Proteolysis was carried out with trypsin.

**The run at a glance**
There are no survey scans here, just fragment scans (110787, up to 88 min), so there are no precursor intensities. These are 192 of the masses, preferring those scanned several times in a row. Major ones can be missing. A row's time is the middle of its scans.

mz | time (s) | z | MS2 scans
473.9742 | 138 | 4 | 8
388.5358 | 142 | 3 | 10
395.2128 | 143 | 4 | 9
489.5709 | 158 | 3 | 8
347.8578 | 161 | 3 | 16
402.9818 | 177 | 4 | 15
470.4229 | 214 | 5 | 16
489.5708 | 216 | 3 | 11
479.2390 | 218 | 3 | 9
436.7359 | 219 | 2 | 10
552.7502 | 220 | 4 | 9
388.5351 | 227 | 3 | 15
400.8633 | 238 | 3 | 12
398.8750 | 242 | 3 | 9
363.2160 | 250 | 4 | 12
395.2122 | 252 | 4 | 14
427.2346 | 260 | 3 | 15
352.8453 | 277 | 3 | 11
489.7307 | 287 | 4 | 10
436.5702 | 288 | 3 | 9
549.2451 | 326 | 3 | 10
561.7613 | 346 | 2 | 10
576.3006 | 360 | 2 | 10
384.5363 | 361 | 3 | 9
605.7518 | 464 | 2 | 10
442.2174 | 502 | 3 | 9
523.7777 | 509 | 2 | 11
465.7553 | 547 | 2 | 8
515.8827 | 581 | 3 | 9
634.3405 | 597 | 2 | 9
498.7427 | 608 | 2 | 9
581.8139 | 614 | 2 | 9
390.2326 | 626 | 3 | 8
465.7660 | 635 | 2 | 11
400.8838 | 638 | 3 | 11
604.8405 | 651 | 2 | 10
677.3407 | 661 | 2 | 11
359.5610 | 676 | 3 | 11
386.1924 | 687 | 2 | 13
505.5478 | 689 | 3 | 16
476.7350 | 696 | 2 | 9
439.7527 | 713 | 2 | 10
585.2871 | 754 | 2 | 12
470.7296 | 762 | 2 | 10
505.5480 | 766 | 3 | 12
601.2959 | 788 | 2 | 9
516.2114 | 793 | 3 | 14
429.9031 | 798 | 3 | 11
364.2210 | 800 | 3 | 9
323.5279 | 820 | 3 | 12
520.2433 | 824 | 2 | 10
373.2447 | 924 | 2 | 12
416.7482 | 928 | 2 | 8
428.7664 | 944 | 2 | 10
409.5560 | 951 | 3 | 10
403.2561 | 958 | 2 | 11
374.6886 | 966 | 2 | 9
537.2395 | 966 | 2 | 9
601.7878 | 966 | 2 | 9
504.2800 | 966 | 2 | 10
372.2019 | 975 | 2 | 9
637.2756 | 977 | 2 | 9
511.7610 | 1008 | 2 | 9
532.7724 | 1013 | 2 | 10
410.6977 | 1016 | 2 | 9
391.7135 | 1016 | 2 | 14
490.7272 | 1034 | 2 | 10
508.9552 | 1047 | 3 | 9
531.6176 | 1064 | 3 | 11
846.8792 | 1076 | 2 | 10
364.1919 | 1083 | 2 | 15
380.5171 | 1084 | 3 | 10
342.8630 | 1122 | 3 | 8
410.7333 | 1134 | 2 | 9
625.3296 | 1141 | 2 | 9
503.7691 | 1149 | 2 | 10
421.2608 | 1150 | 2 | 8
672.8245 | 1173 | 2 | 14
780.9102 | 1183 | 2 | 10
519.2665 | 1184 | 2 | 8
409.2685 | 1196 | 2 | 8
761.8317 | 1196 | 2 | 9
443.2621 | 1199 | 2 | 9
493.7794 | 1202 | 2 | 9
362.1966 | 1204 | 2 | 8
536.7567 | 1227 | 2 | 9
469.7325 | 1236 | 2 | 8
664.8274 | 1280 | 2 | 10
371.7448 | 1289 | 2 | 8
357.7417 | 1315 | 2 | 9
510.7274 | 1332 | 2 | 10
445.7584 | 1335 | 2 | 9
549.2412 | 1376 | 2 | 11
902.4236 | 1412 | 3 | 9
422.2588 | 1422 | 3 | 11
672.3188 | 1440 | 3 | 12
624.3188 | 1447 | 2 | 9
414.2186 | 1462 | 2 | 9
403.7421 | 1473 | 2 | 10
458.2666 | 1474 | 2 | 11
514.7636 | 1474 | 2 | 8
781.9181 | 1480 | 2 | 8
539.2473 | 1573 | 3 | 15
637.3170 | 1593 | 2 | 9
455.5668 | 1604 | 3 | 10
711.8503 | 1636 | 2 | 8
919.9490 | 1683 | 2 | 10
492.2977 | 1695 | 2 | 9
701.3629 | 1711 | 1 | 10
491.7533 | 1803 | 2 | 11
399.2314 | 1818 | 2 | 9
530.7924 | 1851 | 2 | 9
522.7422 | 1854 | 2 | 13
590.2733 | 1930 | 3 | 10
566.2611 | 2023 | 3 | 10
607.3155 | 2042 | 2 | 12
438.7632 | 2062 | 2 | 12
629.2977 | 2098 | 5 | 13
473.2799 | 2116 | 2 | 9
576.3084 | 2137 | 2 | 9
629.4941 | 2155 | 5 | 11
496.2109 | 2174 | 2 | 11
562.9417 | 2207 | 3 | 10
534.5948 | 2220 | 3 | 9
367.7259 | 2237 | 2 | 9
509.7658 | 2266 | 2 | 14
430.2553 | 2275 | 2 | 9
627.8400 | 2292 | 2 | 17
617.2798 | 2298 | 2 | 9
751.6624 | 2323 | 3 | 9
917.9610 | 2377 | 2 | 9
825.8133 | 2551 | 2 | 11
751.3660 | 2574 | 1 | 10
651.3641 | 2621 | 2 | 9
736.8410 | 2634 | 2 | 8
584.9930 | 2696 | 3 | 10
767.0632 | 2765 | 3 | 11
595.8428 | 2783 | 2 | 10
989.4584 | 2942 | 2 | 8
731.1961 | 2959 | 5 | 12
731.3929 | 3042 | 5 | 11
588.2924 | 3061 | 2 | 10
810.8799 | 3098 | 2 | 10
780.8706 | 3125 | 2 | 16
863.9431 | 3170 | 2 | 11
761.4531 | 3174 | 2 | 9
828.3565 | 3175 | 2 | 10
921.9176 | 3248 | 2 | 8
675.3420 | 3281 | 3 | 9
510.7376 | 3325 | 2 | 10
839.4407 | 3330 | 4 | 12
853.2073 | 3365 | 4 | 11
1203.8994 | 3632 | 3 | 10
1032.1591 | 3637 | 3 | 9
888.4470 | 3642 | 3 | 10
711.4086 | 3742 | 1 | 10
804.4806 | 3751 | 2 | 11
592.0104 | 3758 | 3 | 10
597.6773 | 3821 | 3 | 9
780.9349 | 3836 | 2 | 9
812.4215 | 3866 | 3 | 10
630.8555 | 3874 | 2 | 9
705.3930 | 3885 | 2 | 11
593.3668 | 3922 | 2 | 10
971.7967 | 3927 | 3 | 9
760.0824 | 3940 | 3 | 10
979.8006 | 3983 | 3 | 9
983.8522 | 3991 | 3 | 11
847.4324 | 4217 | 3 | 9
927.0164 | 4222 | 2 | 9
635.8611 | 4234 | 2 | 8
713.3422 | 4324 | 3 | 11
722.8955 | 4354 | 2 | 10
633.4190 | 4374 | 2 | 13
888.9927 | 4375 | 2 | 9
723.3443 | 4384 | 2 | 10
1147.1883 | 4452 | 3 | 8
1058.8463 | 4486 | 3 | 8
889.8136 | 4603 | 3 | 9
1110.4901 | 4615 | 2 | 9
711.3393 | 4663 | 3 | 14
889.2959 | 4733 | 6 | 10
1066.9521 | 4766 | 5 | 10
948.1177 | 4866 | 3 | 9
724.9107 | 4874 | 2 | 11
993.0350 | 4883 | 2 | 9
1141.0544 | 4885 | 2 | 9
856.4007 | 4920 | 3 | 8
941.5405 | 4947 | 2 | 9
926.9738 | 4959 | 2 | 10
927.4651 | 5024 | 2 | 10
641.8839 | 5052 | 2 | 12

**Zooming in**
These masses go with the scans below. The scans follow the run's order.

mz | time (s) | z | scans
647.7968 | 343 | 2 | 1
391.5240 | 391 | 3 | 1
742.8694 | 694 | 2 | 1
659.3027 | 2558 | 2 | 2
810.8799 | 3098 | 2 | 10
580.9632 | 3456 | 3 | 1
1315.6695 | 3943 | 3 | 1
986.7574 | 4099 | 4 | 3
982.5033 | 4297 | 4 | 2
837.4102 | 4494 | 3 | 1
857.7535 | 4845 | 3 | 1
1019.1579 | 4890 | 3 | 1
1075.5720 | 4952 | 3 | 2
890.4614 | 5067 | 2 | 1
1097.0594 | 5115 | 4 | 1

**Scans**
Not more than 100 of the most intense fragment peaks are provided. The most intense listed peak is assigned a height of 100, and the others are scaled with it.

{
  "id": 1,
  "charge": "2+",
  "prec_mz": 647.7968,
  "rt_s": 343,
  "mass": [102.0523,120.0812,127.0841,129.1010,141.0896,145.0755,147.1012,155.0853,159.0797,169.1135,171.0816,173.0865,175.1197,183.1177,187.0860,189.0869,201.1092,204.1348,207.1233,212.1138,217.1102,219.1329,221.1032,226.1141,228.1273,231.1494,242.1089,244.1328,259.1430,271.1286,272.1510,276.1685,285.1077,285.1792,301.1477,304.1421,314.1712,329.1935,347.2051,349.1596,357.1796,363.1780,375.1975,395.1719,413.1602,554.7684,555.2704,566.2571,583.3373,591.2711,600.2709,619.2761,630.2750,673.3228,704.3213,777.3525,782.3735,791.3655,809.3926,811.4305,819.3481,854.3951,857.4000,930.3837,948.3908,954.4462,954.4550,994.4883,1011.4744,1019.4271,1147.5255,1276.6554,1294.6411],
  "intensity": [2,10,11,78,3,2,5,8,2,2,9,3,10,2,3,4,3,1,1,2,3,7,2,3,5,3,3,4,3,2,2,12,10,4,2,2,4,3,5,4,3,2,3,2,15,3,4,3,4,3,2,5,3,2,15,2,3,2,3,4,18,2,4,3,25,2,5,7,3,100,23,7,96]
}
First choice: FKAEDEAEAER, very strong, 99%
Peak identities: y1 175.1197, y3 375.1975, y6 704.3213, y7 819.3481, y8 948.3908, y9 1019.4271, y10 1147.5255, b2 276.1685, b3 347.2051, b5 591.2711, b7 791.3655, y8-H2O 930.3837, b2-NH3 259.1430, b3-H2O 329.1935, imm(F) 120.0812

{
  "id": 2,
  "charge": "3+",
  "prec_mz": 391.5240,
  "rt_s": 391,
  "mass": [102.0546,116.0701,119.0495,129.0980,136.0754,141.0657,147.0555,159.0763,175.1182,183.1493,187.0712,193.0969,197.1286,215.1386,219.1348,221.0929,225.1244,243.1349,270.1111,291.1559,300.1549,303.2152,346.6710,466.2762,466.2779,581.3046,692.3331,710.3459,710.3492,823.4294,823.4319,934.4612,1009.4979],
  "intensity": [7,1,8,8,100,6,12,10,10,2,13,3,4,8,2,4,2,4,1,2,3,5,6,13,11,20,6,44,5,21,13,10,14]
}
First choice: YGEIEDYKR, very strong, 99%
Peak identities: y1 175.1182, y2 303.2152, y3 466.2779, y4 581.3046, y4++ 291.1559, y5 710.3459, y6 823.4319, y8 1009.4979, b2 221.0929, y5-H2O 692.3331, y5-H2O++ 346.6710, y7-H2O 934.4612, a2 193.0969, internal-GE-CO 159.0763, internal-GE 187.0712, internal-EI-CO 215.1386, internal-EI-H2O 225.1244, internal-EI 243.1349, internal-GEI 300.1549, imm(E) 102.0546, imm(Y) 136.0754

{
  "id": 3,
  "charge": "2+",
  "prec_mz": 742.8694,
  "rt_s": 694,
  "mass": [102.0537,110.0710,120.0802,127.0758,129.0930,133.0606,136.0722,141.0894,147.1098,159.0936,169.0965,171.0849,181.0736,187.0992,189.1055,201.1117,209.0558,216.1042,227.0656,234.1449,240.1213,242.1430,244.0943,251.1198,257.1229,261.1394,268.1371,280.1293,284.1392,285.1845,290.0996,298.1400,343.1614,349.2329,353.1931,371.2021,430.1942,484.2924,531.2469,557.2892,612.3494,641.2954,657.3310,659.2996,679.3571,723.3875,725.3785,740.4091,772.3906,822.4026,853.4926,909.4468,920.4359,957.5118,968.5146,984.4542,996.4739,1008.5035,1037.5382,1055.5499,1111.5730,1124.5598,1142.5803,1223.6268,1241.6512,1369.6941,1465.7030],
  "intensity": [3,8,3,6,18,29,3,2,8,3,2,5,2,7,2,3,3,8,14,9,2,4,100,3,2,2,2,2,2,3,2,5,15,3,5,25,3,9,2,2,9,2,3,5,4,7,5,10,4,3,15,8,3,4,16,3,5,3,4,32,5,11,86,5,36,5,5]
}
First choice: DQVSSDLQQIHSK, very strong, 99%
Peak identities: y2 234.1449, y3 371.2021, y4 484.2924, y5 612.3494, y6 740.4091, y7 853.4926, y8 968.5146, y9 1055.5499, y10 1142.5803, y11 1241.6512, y12 1369.6941, b2 244.0943, b3 343.1614, b4 430.1942, y3-H2O 353.1931, y6-NH3 723.3875, y9-H2O 1037.5382, y10-H2O 1124.5598, y11-H2O 1223.6268, b2-NH3 227.0656, internal-QQ 257.1229, internal-SSD 290.0996, imm(H) 110.0710

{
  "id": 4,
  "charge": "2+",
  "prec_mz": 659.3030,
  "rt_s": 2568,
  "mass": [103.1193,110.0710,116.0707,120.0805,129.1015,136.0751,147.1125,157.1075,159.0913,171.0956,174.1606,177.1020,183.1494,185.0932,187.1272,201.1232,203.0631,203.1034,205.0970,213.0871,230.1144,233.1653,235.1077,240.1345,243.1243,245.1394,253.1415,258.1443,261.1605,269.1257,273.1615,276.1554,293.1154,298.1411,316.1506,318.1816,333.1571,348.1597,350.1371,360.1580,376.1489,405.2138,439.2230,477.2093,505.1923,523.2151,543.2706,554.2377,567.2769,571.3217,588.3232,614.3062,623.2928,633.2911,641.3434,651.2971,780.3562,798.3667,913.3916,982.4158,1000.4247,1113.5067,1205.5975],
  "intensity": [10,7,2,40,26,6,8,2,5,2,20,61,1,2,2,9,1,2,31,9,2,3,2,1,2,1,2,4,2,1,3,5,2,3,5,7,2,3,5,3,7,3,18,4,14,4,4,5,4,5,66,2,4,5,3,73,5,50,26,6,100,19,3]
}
First choice: GFISDFPDYEK, very strong, 99%
Peak identities: y1 147.1125, y2 276.1554, y3 439.2230, y5 651.2971, y6 798.3667, y7 913.3916, y8 1000.4247, y9 1113.5067, b2 205.0970, b3 318.1816, b4 405.2138, y1-H2O 129.1015, y2-H2O 258.1443, y5-H2O 633.2911, y6-H2O 780.3562, y8-H2O 982.4158, a2 177.1020, internal-PD-CO 185.0932, internal-IS 201.1232, internal-PD 213.0871, internal-FI-CO 233.1653, internal-FI 261.1605, internal-YE 293.1154, internal-ISD-H2O 298.1411, internal-ISD 316.1506, internal-SDF 350.1371, internal-DFP 360.1580, internal-PDY 376.1489, internal-PDYE 505.1923, internal-FPDY 523.2151, imm(F) 120.0805, imm(Y) 136.0751

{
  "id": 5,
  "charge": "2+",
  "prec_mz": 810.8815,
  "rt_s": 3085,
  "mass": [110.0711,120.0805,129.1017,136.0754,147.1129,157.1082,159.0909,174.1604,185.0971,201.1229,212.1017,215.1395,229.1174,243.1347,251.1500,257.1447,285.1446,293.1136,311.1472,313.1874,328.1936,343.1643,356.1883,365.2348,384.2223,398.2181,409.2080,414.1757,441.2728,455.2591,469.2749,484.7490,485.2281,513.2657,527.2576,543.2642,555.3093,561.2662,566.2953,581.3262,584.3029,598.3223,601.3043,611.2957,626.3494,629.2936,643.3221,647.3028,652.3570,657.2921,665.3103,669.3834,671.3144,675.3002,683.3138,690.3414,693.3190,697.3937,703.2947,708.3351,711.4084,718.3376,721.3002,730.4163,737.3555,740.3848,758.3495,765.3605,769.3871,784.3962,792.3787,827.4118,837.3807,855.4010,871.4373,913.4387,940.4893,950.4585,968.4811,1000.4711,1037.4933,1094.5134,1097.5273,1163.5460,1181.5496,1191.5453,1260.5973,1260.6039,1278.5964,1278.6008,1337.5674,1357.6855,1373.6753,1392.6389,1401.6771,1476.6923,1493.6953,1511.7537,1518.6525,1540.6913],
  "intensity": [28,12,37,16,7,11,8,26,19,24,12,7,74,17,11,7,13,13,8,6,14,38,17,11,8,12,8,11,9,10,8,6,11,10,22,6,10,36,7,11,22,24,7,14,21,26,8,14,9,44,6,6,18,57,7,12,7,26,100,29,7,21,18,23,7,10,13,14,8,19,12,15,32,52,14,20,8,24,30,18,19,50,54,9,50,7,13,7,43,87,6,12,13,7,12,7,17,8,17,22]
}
First choice: LDNPSGSLEFHLEY, very strong, 99%
Peak identities: y4 561.2662, y5 708.3351, y6 837.3807, y7 950.4585, y8 1037.4933, y9 1094.5134, y10 1181.5496, y11 1278.6008, y12 1392.6389, b2 229.1174, b3 343.1643, b8 784.3962, b9 913.4387, y2-H2O 293.1136, y4-H2O 543.2642, y10-H2O 1163.5460, y11-H2O 1260.5973, b12-NH3++ 647.3028, a2 201.1229, internal-FHL 398.2181, internal-EFH 414.1757, internal-LEFH 527.2576, imm(H) 110.0711, imm(F) 120.0805, imm(Y) 136.0754

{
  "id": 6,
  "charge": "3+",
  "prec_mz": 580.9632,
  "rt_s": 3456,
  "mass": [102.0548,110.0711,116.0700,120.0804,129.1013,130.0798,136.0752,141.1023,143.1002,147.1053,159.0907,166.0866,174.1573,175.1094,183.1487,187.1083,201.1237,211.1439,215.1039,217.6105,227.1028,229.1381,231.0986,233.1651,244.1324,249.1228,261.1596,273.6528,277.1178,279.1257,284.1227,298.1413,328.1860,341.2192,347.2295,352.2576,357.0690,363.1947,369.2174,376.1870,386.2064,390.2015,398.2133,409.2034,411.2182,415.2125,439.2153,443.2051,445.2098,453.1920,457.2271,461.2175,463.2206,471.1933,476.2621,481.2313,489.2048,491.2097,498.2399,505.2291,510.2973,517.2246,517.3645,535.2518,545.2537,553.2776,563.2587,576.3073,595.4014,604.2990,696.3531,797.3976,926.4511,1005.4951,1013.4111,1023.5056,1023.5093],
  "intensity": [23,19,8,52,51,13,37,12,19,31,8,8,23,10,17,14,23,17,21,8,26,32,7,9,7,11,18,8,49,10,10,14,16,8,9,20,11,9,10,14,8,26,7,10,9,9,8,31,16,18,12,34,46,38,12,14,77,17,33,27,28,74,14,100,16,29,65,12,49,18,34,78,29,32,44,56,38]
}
First choice: VDIFEIPETGEYSIK selected as M+1, very strong, 99%
Peak identities: y3 347.2295, y4 510.2973, y6 696.3531, y7 797.3976, y8 926.4511, y9 1023.5056, b2 215.1039, b3 328.1860, b5 604.2990, y1-H2O 129.1013, y7-H2O++ 390.2015, y9-H2O 1005.4951, a2 187.1083, a5 576.3073, internal-DIF 376.1870, internal-DIFE 505.2291, imm(E) 102.0548, imm(F) 120.0804, imm(Y) 136.0752

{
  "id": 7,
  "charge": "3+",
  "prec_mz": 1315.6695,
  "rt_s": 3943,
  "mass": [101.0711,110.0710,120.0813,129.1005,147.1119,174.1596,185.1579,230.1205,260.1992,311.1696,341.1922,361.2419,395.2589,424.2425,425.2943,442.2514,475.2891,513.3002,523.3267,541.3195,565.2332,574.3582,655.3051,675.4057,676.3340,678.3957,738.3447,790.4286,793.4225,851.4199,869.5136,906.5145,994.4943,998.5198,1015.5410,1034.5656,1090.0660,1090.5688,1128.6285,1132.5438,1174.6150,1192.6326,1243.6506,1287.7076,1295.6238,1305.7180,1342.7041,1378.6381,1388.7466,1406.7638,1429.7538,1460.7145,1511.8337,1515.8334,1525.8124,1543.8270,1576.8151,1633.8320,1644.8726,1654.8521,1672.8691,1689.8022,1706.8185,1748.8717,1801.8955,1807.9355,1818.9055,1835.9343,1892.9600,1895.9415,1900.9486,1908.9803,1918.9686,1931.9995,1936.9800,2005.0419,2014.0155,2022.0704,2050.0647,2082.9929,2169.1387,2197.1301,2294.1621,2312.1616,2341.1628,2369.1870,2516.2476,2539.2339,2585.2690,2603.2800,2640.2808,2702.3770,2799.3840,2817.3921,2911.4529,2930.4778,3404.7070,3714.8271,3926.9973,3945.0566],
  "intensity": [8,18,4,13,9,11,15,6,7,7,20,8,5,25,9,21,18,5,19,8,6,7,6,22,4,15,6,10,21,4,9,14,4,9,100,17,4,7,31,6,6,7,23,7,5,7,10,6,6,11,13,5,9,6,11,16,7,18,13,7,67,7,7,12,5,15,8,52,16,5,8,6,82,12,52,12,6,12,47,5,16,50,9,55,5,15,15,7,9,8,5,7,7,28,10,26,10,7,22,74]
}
First choice: LVQTVHDLQGTITHEYTLFN[+0.9840]GFSVDLPQDTVNTLK, very strong, 98%
Peak identities: y1 147.1119, y2 260.1992, y3 361.2419, y4 475.2891, y5 574.3582, y6 675.4057, y7 790.4286, y9 1015.5410, y10 1128.6285, y11 1243.6506, y13 1429.7538, y14 1576.8151, y15 1633.8320, y16 1748.8717, y17 1895.9415, y22 2539.2339, y23 2640.2808, y26 2911.4529, y30 3404.7070, b6 678.3957, b7 793.4225, b8 906.5145, b9 1034.5656, b11 1192.6326, b12 1305.7180, b13 1406.7638, b14 1543.8270, b15 1672.8691, b16 1835.9343, b17 1936.9800, b18 2050.0647, b19 2197.1301, b20 2312.1616, b21 2369.1870, b22 2516.2476, b23 2603.2800, b24 2702.3770, b25 2817.3921, b26 2930.4778, y9-NH3 998.5198, y33-H2O 3714.8271, b5-H2O 523.3267, b11-H2O 1174.6150, b12-H2O 1287.7076, b13-H2O 1388.7466, b14-H2O 1525.8124, b15-H2O 1654.8521, b16-NH3 1818.9055, b17-H2O 1918.9686, b19-H2O++ 1090.0660, b19-NH3++ 1090.5688, b20-H2O 2294.1621, b23-H2O 2585.2690, b25-H2O 2799.3840, a14 1515.8334, a15 1644.8726, a16 1807.9355, a17 1908.9803, a18 2022.0704, a19 2169.1387, internal-PQDTVN 655.3051, imm(Q) 101.0711, imm(H) 110.0710, imm(F) 120.0813

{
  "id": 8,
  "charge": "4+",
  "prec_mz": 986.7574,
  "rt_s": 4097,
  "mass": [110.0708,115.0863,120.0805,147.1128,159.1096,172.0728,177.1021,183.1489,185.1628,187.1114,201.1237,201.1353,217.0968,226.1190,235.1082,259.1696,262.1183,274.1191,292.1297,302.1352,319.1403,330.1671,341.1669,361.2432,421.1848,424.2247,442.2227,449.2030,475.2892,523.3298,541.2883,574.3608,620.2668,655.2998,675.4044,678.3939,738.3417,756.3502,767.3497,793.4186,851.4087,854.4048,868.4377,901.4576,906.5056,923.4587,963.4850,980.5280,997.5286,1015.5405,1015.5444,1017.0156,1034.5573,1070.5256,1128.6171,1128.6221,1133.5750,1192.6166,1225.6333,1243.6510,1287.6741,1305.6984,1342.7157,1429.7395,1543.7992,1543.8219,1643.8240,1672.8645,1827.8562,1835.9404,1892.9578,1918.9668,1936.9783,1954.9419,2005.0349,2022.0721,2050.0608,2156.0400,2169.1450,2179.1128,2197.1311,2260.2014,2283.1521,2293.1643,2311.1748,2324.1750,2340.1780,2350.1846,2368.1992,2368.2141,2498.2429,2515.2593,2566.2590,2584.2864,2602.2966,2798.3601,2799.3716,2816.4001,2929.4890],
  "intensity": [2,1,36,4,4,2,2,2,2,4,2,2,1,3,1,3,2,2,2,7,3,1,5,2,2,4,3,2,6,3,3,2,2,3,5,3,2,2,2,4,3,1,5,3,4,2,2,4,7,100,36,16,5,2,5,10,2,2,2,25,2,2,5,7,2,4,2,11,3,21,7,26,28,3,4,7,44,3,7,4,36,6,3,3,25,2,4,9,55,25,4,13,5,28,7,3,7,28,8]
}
Compared with scan 7, the neutral mass is about 0.99 Da lighter. The peaks in common include that scan's y3, y4, y5, y6, y9, y10, y11 and y13. Moved by the same mass: scan 7's b20 to 2311.1748, b21 to 2368.1992, b22 to 2515.2593, b23 to 2602.2966, b25 to 2816.4001.
First choice: LVQTVHDLQGTITHEYTLFNGFSVDLPQDTVNTLK, very strong, 99%
Peak identities: y1 147.1128, y3 361.2432, y4 475.2892, y5 574.3608, y6 675.4044, y9 1015.5405, y10 1128.6221, y11 1243.6510, y12 1342.7157, y13 1429.7395, b6 678.3939, b7 793.4186, b8 906.5056, b9 1034.5573, b14 1543.8219, b15 1672.8645, b16 1835.9404, b17 1936.9783, b18 2050.0608, b19 2197.1311, b20 2311.1748, b21 2368.1992, b22 2515.2593, b23 2602.2966, b25 2816.4001, b26 2929.4890, y8-NH3 901.4576, y9-H2O 997.5286, y11-H2O 1225.6333, b5-H2O 523.3298, b17-H2O 1918.9668, b18-NH3++ 1017.0156, b19-H2O 2179.1128, b20-H2O 2293.1643, b21-H2O 2350.1846, b22-NH3 2498.2429, b23-H2O 2584.2864, b25-H2O 2798.3601, b25-NH3 2799.3716, a2 185.1628, a18 2022.0721, a19 2169.1450, internal-NG 172.0728, internal-TV 201.1237, internal-FS-H2O 217.0968, internal-PQ 226.1190, internal-FS 235.1082, internal-FN 262.1183, internal-GFS-H2O 274.1191, internal-GFS 292.1297, internal-SVD 302.1352, internal-FNG 319.1403, internal-FSVD 449.2030, internal-PQDTVN 655.2998, imm(H) 110.0708, imm(F) 120.0805

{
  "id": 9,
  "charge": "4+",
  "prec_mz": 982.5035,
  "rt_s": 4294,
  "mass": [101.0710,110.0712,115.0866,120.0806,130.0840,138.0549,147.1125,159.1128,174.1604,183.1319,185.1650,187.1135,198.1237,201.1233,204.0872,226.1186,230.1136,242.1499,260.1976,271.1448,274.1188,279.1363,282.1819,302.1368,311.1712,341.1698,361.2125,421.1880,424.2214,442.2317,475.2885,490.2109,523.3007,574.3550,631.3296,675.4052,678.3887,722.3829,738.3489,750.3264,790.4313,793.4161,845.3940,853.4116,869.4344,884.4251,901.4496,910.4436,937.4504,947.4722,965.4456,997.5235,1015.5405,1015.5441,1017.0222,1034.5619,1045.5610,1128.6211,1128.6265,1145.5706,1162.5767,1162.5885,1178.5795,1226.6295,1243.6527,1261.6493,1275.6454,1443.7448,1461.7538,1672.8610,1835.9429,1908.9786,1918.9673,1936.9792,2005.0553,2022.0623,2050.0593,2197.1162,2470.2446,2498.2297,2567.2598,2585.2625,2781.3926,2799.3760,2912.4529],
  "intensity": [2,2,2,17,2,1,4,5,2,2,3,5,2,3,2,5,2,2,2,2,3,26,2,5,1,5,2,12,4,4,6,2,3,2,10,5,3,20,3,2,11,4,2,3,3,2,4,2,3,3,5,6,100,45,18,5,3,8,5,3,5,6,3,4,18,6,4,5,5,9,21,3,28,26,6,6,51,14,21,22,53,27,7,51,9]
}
Against scan 8, the neutral mass is about 17.02 Da lighter. The peaks in common include that scan's b19, y1, y4, y5, y6, y9, y10 and y11. Moved by the same mass: scan 8's b22 to 2498.2297, b23 to 2585.2625, b25 to 2799.3760, b26 to 2912.4529.
First choice: LVQTVHDLQGTITHEYTLFN[-17.0265]GFSVDLPQDTVNTLK, moderate, 65%; something else, very weak, 35%
Peak identities: y1 147.1125, y2 260.1976, y4 475.2885, y5 574.3550, y6 675.4052, y7 790.4313, y9 1015.5405, y10 1128.6265, y11 1243.6527, y31+++ 1162.5767, b6 678.3887, b7 793.4161, b9 1034.5619, b15 1672.8610, b16 1835.9429, b17 1936.9792, b18 2050.0593, b19 2197.1162, b22 2498.2297, b23 2585.2625, b25 2799.3760, b26 2912.4529, y1-NH3 130.0840, y9-H2O 997.5235, y11-NH3 1226.6295, b17-H2O 1918.9673, b18-NH3++ 1017.0222, b23-H2O 2567.2598, a2 185.1650, a17 1908.9786, a18 2022.0623, a22 2470.2446, internal-PQ-CO 198.1237, internal-TV 201.1233, internal-PQ 226.1186, internal-QT 230.1136, internal-LQ 242.1499, internal-SVD 302.1368, imm(Q) 101.0710, imm(H) 110.0712, imm(F) 120.0806

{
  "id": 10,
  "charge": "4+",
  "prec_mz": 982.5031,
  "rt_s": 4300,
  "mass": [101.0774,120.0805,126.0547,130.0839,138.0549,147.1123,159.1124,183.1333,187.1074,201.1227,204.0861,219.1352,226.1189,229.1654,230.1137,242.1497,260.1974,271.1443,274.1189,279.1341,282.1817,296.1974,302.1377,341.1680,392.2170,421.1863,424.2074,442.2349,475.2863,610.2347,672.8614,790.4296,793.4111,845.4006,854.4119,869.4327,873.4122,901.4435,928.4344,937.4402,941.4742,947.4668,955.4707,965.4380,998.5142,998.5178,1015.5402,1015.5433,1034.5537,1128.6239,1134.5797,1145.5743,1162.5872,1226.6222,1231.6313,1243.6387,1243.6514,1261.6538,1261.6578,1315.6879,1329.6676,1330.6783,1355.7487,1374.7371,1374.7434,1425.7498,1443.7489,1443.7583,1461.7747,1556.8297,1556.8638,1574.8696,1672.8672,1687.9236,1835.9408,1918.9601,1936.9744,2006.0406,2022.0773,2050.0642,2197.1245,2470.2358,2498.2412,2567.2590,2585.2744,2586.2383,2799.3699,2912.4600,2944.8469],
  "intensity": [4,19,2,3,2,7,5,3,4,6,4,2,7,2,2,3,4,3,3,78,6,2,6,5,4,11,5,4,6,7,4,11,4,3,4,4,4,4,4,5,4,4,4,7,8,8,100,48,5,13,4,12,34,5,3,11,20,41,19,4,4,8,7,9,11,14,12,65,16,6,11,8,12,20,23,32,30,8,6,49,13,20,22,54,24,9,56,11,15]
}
Against scan 8, this peptide measures about 17.02 Da lighter. The peaks in common include that scan's b17, b18, b19, y1, y4, y9, y10 and y11. Moved by the same mass: scan 8's b22 to 2498.2412, b23 to 2585.2744, b25 to 2799.3699, b26 to 2912.4600.
First choice: LVQTVHDLQGTITHEYTLFN[-17.0265]GFSVDLPQDTVNTLK, moderate, 70%; something else, very weak, 30%
Peak identities: y1 147.1123, y2 260.1974, y4 475.2863, y7 790.4296, y9 1015.5433, y10 1128.6239, y11 1243.6514, y31+++ 1162.5872, b7 793.4111, b9 1034.5537, b15 1672.8672, b16 1835.9408, b17 1936.9744, b18 2050.0642, b19 2197.1245, b22 2498.2412, b23 2585.2744, b25 2799.3699, b26 2912.4600, y1-NH3 130.0839, y9-NH3 998.5142, y11-NH3 1226.6222, b17-H2O 1918.9601, b23-H2O 2567.2590, a18 2022.0773, a22 2470.2358, internal-SV-CO 159.1124, internal-SV 187.1074, internal-TV 201.1227, internal-PQ 226.1189, internal-QT 230.1137, internal-LQ 242.1497, internal-SVD 302.1377, imm(F) 120.0805

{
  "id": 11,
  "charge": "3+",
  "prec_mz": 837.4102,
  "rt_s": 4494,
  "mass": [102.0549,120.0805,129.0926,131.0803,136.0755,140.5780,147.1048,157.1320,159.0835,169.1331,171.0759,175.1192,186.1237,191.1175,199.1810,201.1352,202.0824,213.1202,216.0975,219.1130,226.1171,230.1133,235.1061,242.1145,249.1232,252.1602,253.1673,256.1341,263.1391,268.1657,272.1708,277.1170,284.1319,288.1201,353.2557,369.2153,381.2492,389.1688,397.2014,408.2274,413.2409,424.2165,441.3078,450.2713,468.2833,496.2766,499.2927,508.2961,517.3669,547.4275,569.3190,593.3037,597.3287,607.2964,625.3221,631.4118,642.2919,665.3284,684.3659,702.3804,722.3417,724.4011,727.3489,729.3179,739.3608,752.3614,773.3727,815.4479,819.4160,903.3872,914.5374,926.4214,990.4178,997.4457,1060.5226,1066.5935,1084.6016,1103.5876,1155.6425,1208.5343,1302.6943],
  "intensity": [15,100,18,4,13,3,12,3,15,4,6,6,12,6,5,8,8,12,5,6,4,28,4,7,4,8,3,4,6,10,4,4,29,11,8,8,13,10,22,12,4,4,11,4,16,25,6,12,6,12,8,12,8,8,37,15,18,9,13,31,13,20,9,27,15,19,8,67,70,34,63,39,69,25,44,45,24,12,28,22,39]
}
First choice: PLGISSFIVTSAEFASSSSSM[+15.9949]NFK, strong, 90%
Peak identities: y3 408.2274, y5 642.2919, y6 729.3179, y8 903.3872, y9 990.4178, y11 1208.5343, b3 268.1657, b4 381.2492, b5 468.2833, b7 702.3804, b9 914.5374, b13 1302.6943, y6-CH4SO 665.3284, y7-CH4SO 752.3614, y9-CH4SO 926.4214, b5-H2O 450.2713, b7-H2O 684.3659, b11-H2O 1084.6016, b12-H2O 1155.6425, a4 353.2557, internal-SAE 288.1201, internal-TSAE 389.1688, imm(E) 102.0549, imm(F) 120.0805

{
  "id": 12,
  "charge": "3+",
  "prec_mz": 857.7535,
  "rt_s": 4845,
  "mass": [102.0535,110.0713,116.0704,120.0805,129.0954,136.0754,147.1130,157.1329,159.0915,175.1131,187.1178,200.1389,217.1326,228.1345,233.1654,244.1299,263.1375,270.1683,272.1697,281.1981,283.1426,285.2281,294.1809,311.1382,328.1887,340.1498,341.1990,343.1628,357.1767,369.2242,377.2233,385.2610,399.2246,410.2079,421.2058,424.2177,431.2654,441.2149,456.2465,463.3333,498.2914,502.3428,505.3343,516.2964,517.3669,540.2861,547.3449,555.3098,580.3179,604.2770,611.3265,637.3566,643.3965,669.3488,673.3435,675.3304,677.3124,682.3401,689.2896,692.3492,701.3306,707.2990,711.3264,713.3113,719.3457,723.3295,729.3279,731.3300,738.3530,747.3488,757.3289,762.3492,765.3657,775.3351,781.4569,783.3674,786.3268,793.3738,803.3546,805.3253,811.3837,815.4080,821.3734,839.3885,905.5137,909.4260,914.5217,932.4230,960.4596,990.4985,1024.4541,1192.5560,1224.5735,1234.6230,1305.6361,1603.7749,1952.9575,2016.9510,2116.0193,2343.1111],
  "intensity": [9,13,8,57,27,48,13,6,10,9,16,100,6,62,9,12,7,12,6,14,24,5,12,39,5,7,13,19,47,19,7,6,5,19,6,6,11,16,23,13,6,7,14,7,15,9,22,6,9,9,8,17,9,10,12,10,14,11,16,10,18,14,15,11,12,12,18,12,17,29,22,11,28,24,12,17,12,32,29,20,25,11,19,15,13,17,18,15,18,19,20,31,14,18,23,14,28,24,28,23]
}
First choice: NIEVVAINDPFITVDYAAYM[+15.9949]FK with a sodium ion in place of a proton (+21.982 Da) (unlocalised), strong, 90%
Peak identities: y1 147.1130, y2 294.1809, y3 441.2149, y4 604.2770, y5 675.3304, y7 909.4260, y8 1024.4541, y10 1224.5735, y17 2016.9510, y18 2116.0193, b2 228.1345, b3 357.1767, b4 456.2465, b5 555.3098, b9 990.4985, b11 1234.6230, y4-CH4SO 540.2861, y6-NH3 729.3279, y17-CH4SO 1952.9575, b3-NH3 340.1498, a2 200.1389, internal-EVV 328.1887, internal-EVVA 399.2246, imm(F) 120.0805, imm(Y) 136.0754

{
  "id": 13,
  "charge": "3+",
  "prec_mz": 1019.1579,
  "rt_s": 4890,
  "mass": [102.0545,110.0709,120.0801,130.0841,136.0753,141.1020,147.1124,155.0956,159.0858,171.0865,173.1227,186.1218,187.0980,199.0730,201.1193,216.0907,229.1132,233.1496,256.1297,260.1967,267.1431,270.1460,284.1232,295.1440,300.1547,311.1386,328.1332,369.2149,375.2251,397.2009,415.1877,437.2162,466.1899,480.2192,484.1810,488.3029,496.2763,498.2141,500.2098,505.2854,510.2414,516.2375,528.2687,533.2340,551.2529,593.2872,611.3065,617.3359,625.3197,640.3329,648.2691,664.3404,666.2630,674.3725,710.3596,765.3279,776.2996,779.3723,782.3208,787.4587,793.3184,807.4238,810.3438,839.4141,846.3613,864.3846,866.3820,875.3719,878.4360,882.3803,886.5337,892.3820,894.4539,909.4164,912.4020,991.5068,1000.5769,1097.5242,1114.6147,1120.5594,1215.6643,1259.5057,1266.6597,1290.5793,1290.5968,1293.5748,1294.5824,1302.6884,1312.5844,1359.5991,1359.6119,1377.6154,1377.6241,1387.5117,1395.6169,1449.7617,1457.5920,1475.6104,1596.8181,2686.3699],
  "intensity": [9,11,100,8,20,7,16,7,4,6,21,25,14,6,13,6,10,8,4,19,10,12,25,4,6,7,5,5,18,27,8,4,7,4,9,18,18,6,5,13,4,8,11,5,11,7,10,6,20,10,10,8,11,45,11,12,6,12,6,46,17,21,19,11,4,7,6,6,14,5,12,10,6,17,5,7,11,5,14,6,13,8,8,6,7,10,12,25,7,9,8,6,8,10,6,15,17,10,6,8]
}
First choice: YFDNGNVVSTNTFFFSTNNVIGEIDIK, very strong, 99%
Peak identities: y1 147.1124, y2 260.1967, y3 375.2251, y4 488.3029, y6 674.3725, y7 787.4587, y8 886.5337, y9 1000.5769, y10 1114.6147, y11 1215.6643, y12 1302.6884, y13 1449.7617, y14 1596.8181, b2 311.1386, b7 810.3438, b8 909.4164, b12 1312.5844, y1-NH3 130.0841, b7-NH3 793.3184, b8-NH3 892.3820, b12-H2O 1294.5824, internal-FF 295.1440, internal-IGE 300.1547, imm(E) 102.0545, imm(F) 120.0801, imm(Y) 136.0753

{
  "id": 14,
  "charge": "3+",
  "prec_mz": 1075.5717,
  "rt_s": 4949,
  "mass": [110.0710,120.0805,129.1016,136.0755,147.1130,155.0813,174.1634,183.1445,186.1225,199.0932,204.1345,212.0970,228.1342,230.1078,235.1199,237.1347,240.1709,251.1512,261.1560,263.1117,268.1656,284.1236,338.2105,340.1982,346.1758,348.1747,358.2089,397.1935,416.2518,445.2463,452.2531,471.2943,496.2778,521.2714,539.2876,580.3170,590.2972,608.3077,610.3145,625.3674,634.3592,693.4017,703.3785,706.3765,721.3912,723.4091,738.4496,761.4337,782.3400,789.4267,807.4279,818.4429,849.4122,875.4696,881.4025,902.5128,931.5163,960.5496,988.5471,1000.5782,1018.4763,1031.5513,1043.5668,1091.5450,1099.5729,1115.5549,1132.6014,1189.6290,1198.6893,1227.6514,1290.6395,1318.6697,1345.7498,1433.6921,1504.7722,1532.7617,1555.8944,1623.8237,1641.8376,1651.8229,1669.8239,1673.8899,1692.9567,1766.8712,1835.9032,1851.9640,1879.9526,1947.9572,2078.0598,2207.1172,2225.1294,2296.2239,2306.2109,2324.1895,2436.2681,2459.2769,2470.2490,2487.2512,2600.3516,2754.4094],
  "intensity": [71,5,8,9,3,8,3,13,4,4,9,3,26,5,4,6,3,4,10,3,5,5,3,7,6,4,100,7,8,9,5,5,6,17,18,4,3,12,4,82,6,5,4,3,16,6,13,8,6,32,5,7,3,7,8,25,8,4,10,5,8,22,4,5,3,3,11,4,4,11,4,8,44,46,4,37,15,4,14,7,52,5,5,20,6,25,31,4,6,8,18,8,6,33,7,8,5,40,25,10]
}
First choice: [-17.0265]-QLLNSLHLETGEDVHPIPTFVYLPGLPGGK, very strong, 99%
Peak identities: y1 147.1130, y2 204.1345, y3 261.1560, y4 358.2089, y5 471.2943, y7 625.3674, y8 738.4496, y10 1000.5782, y13 1345.7498, y15 1555.8944, y16 1692.9567, y23 2436.2681, b3 338.2105, b4 452.2531, b5 539.2876, b7 789.4267, b8 902.5128, b9 1031.5513, b10 1132.6014, b11 1189.6290, b12 1318.6697, b13 1433.6921, b14 1532.7617, b15 1669.8239, b16 1766.8712, b17 1879.9526, b19 2078.0598, b20 2225.1294, b21 2324.1895, b22 2487.2512, b23 2600.3516, b25 2754.4094, y1-H2O 129.1016, y2-H2O 186.1225, y4-H2O 340.1982, b5-H2O 521.2714, b6-H2O 634.3592, b15-H2O 1651.8229, b20-H2O 2207.1172, b21-H2O 2306.2109, b22-NH3 2470.2490, a7 761.4337, a14 1504.7722, a17 1851.9640, a22 2459.2769, internal-PG 155.0813, internal-LN 228.1342, internal-HP 235.1199, internal-VH 237.1347, internal-LH 251.1512, internal-LPG 268.1656, internal-PTF 346.1758, internal-PTFV 445.2463, internal-PTFVY 608.3077, internal-PTFVYL 721.3912, imm(H) 110.0710, imm(F) 120.0805, imm(Y) 136.0755

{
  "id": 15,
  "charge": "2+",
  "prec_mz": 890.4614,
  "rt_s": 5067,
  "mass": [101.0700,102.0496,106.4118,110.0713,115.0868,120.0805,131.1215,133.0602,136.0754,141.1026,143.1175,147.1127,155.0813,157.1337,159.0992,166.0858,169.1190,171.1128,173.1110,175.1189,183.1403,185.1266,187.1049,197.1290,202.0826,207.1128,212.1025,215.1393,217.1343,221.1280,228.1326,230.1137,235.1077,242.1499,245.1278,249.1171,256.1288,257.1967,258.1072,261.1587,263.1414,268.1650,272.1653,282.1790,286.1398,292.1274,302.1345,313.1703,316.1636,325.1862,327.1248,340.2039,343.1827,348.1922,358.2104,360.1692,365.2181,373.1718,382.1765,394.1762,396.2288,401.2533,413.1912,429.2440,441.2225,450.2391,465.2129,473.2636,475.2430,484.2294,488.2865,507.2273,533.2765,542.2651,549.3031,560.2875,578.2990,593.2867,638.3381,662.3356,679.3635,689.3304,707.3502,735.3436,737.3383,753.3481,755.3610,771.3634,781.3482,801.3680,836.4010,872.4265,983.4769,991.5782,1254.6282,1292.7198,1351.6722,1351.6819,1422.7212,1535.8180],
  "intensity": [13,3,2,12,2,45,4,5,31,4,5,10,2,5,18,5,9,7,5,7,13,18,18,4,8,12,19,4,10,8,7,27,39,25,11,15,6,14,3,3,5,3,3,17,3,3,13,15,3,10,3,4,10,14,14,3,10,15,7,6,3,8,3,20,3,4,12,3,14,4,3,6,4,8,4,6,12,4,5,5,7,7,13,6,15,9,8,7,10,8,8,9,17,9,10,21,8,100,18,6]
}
First choice: FPLAPGTIFVFDNWR, very strong, 99%
Peak identities: y1 175.1189, y3 475.2430, y5 737.3383, y6 836.4010, y7 983.4769, y10 1254.6282, y11 1351.6819, y12 1422.7212, y13 1535.8180, b2 245.1278, b3 358.2104, b4 429.2440, b3-H2O 340.2039, a2 217.1343, a4 401.2533, internal-PGT 256.1288, internal-PLA 282.1790, imm(F) 120.0805

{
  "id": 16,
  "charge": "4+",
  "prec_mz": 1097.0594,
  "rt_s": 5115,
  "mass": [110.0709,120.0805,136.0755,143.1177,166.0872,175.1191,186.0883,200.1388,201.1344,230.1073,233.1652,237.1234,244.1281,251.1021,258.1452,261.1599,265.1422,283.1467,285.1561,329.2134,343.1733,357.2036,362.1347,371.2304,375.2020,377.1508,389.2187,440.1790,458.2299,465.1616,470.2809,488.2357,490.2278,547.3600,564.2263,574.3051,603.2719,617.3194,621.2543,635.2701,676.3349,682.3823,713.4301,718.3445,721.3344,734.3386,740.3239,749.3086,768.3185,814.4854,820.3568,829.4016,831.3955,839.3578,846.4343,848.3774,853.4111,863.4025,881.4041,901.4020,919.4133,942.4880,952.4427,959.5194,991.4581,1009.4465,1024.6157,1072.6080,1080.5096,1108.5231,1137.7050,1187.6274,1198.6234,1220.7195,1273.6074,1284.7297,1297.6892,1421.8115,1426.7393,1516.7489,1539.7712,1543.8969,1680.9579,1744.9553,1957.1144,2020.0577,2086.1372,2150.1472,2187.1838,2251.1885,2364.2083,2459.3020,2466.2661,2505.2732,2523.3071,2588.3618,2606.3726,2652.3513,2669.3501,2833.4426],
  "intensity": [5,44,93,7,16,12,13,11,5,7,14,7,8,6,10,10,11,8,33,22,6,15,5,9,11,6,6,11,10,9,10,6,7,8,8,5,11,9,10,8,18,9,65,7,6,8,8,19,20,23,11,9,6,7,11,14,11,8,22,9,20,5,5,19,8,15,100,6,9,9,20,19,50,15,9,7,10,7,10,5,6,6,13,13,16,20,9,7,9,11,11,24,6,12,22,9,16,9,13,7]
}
First choice: VSGILFDNIIDYTTYFGTNTEYIH[+15.9949]GIHM[+15.9949]LPLTPASGLIR, very weak, 25%; VSGILFDNIIDYTTYFGTNTEYIHGIH[+15.9949]M[+15.9949]LPLTPASGLIR, very weak, 10%; something else, moderate, 65%
Peak identities for the first candidate: y1 175.1191, y7 713.4301, y8 814.4854, y10 1024.6157, y11 1137.7050, y12 1284.7297, y13 1421.8115, y16 1744.9553, y19 2150.1472, y20 2251.1885, y22 2466.2661, y23 2523.3071, y25 2833.4426, b3 244.1281, b8 846.4343, b9 959.5194, b10 1072.6080, b11 1187.6274, y16-CH4SO 1680.9579, y18-CH4SO 1957.1144, y19-CH4SO 2086.1372, y20-CH4SO 2187.1838, y23-CH4SO 2459.3020, y23-H2O 2505.2732, y24-CH4SO 2606.3726, y24-H2O 2652.3513, b8-NH3 829.4016, b9-NH3 942.4880, internal-SGI 258.1452, internal-SGIL 371.2304, internal-LFDN 490.2278, imm(H) 110.0709, imm(F) 120.0805, imm(Y) 136.0755

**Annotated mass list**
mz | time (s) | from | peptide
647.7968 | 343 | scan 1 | FKAEDEAEAER
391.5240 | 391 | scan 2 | YGEIEDYKR
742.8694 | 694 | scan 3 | DQVSSDLQQIHSK
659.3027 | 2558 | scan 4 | GFISDFPDYEK
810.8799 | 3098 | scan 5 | LDNPSGSLEFHLEY
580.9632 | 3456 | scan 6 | VDIFEIPETGEYSIK selected as M+1
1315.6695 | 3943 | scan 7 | LVQTVHDLQGTITHEYTLFN[+0.9840]GFSVDLPQDTVNTLK
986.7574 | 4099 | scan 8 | LVQTVHDLQGTITHEYTLFNGFSVDLPQDTVNTLK
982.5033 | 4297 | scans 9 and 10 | LVQTVHDLQGTITHEYTLFN[-17.0265]GFSVDLPQDTVNTLK (uncertain)
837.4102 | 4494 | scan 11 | PLGISSFIVTSAEFASSSSSM[+15.9949]NFK
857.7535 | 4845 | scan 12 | NIEVVAINDPFITVDYAAYM[+15.9949]FK + a sodium ion in place of a proton (+21.982 Da) (site open)
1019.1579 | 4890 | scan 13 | YFDNGNVVSTNTFFFSTNNVIGEIDIK
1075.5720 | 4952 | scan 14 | [-17.0265]-QLLNSLHLETGEDVHPIPTFVYLPGLPGGK
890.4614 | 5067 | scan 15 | FPLAPGTIFVFDNWR
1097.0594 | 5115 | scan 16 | VSGILFDNIIDYTTYFGTNTEYIH[+15.9949]GIHM[+15.9949]LPLTPASGLIR (only a guess)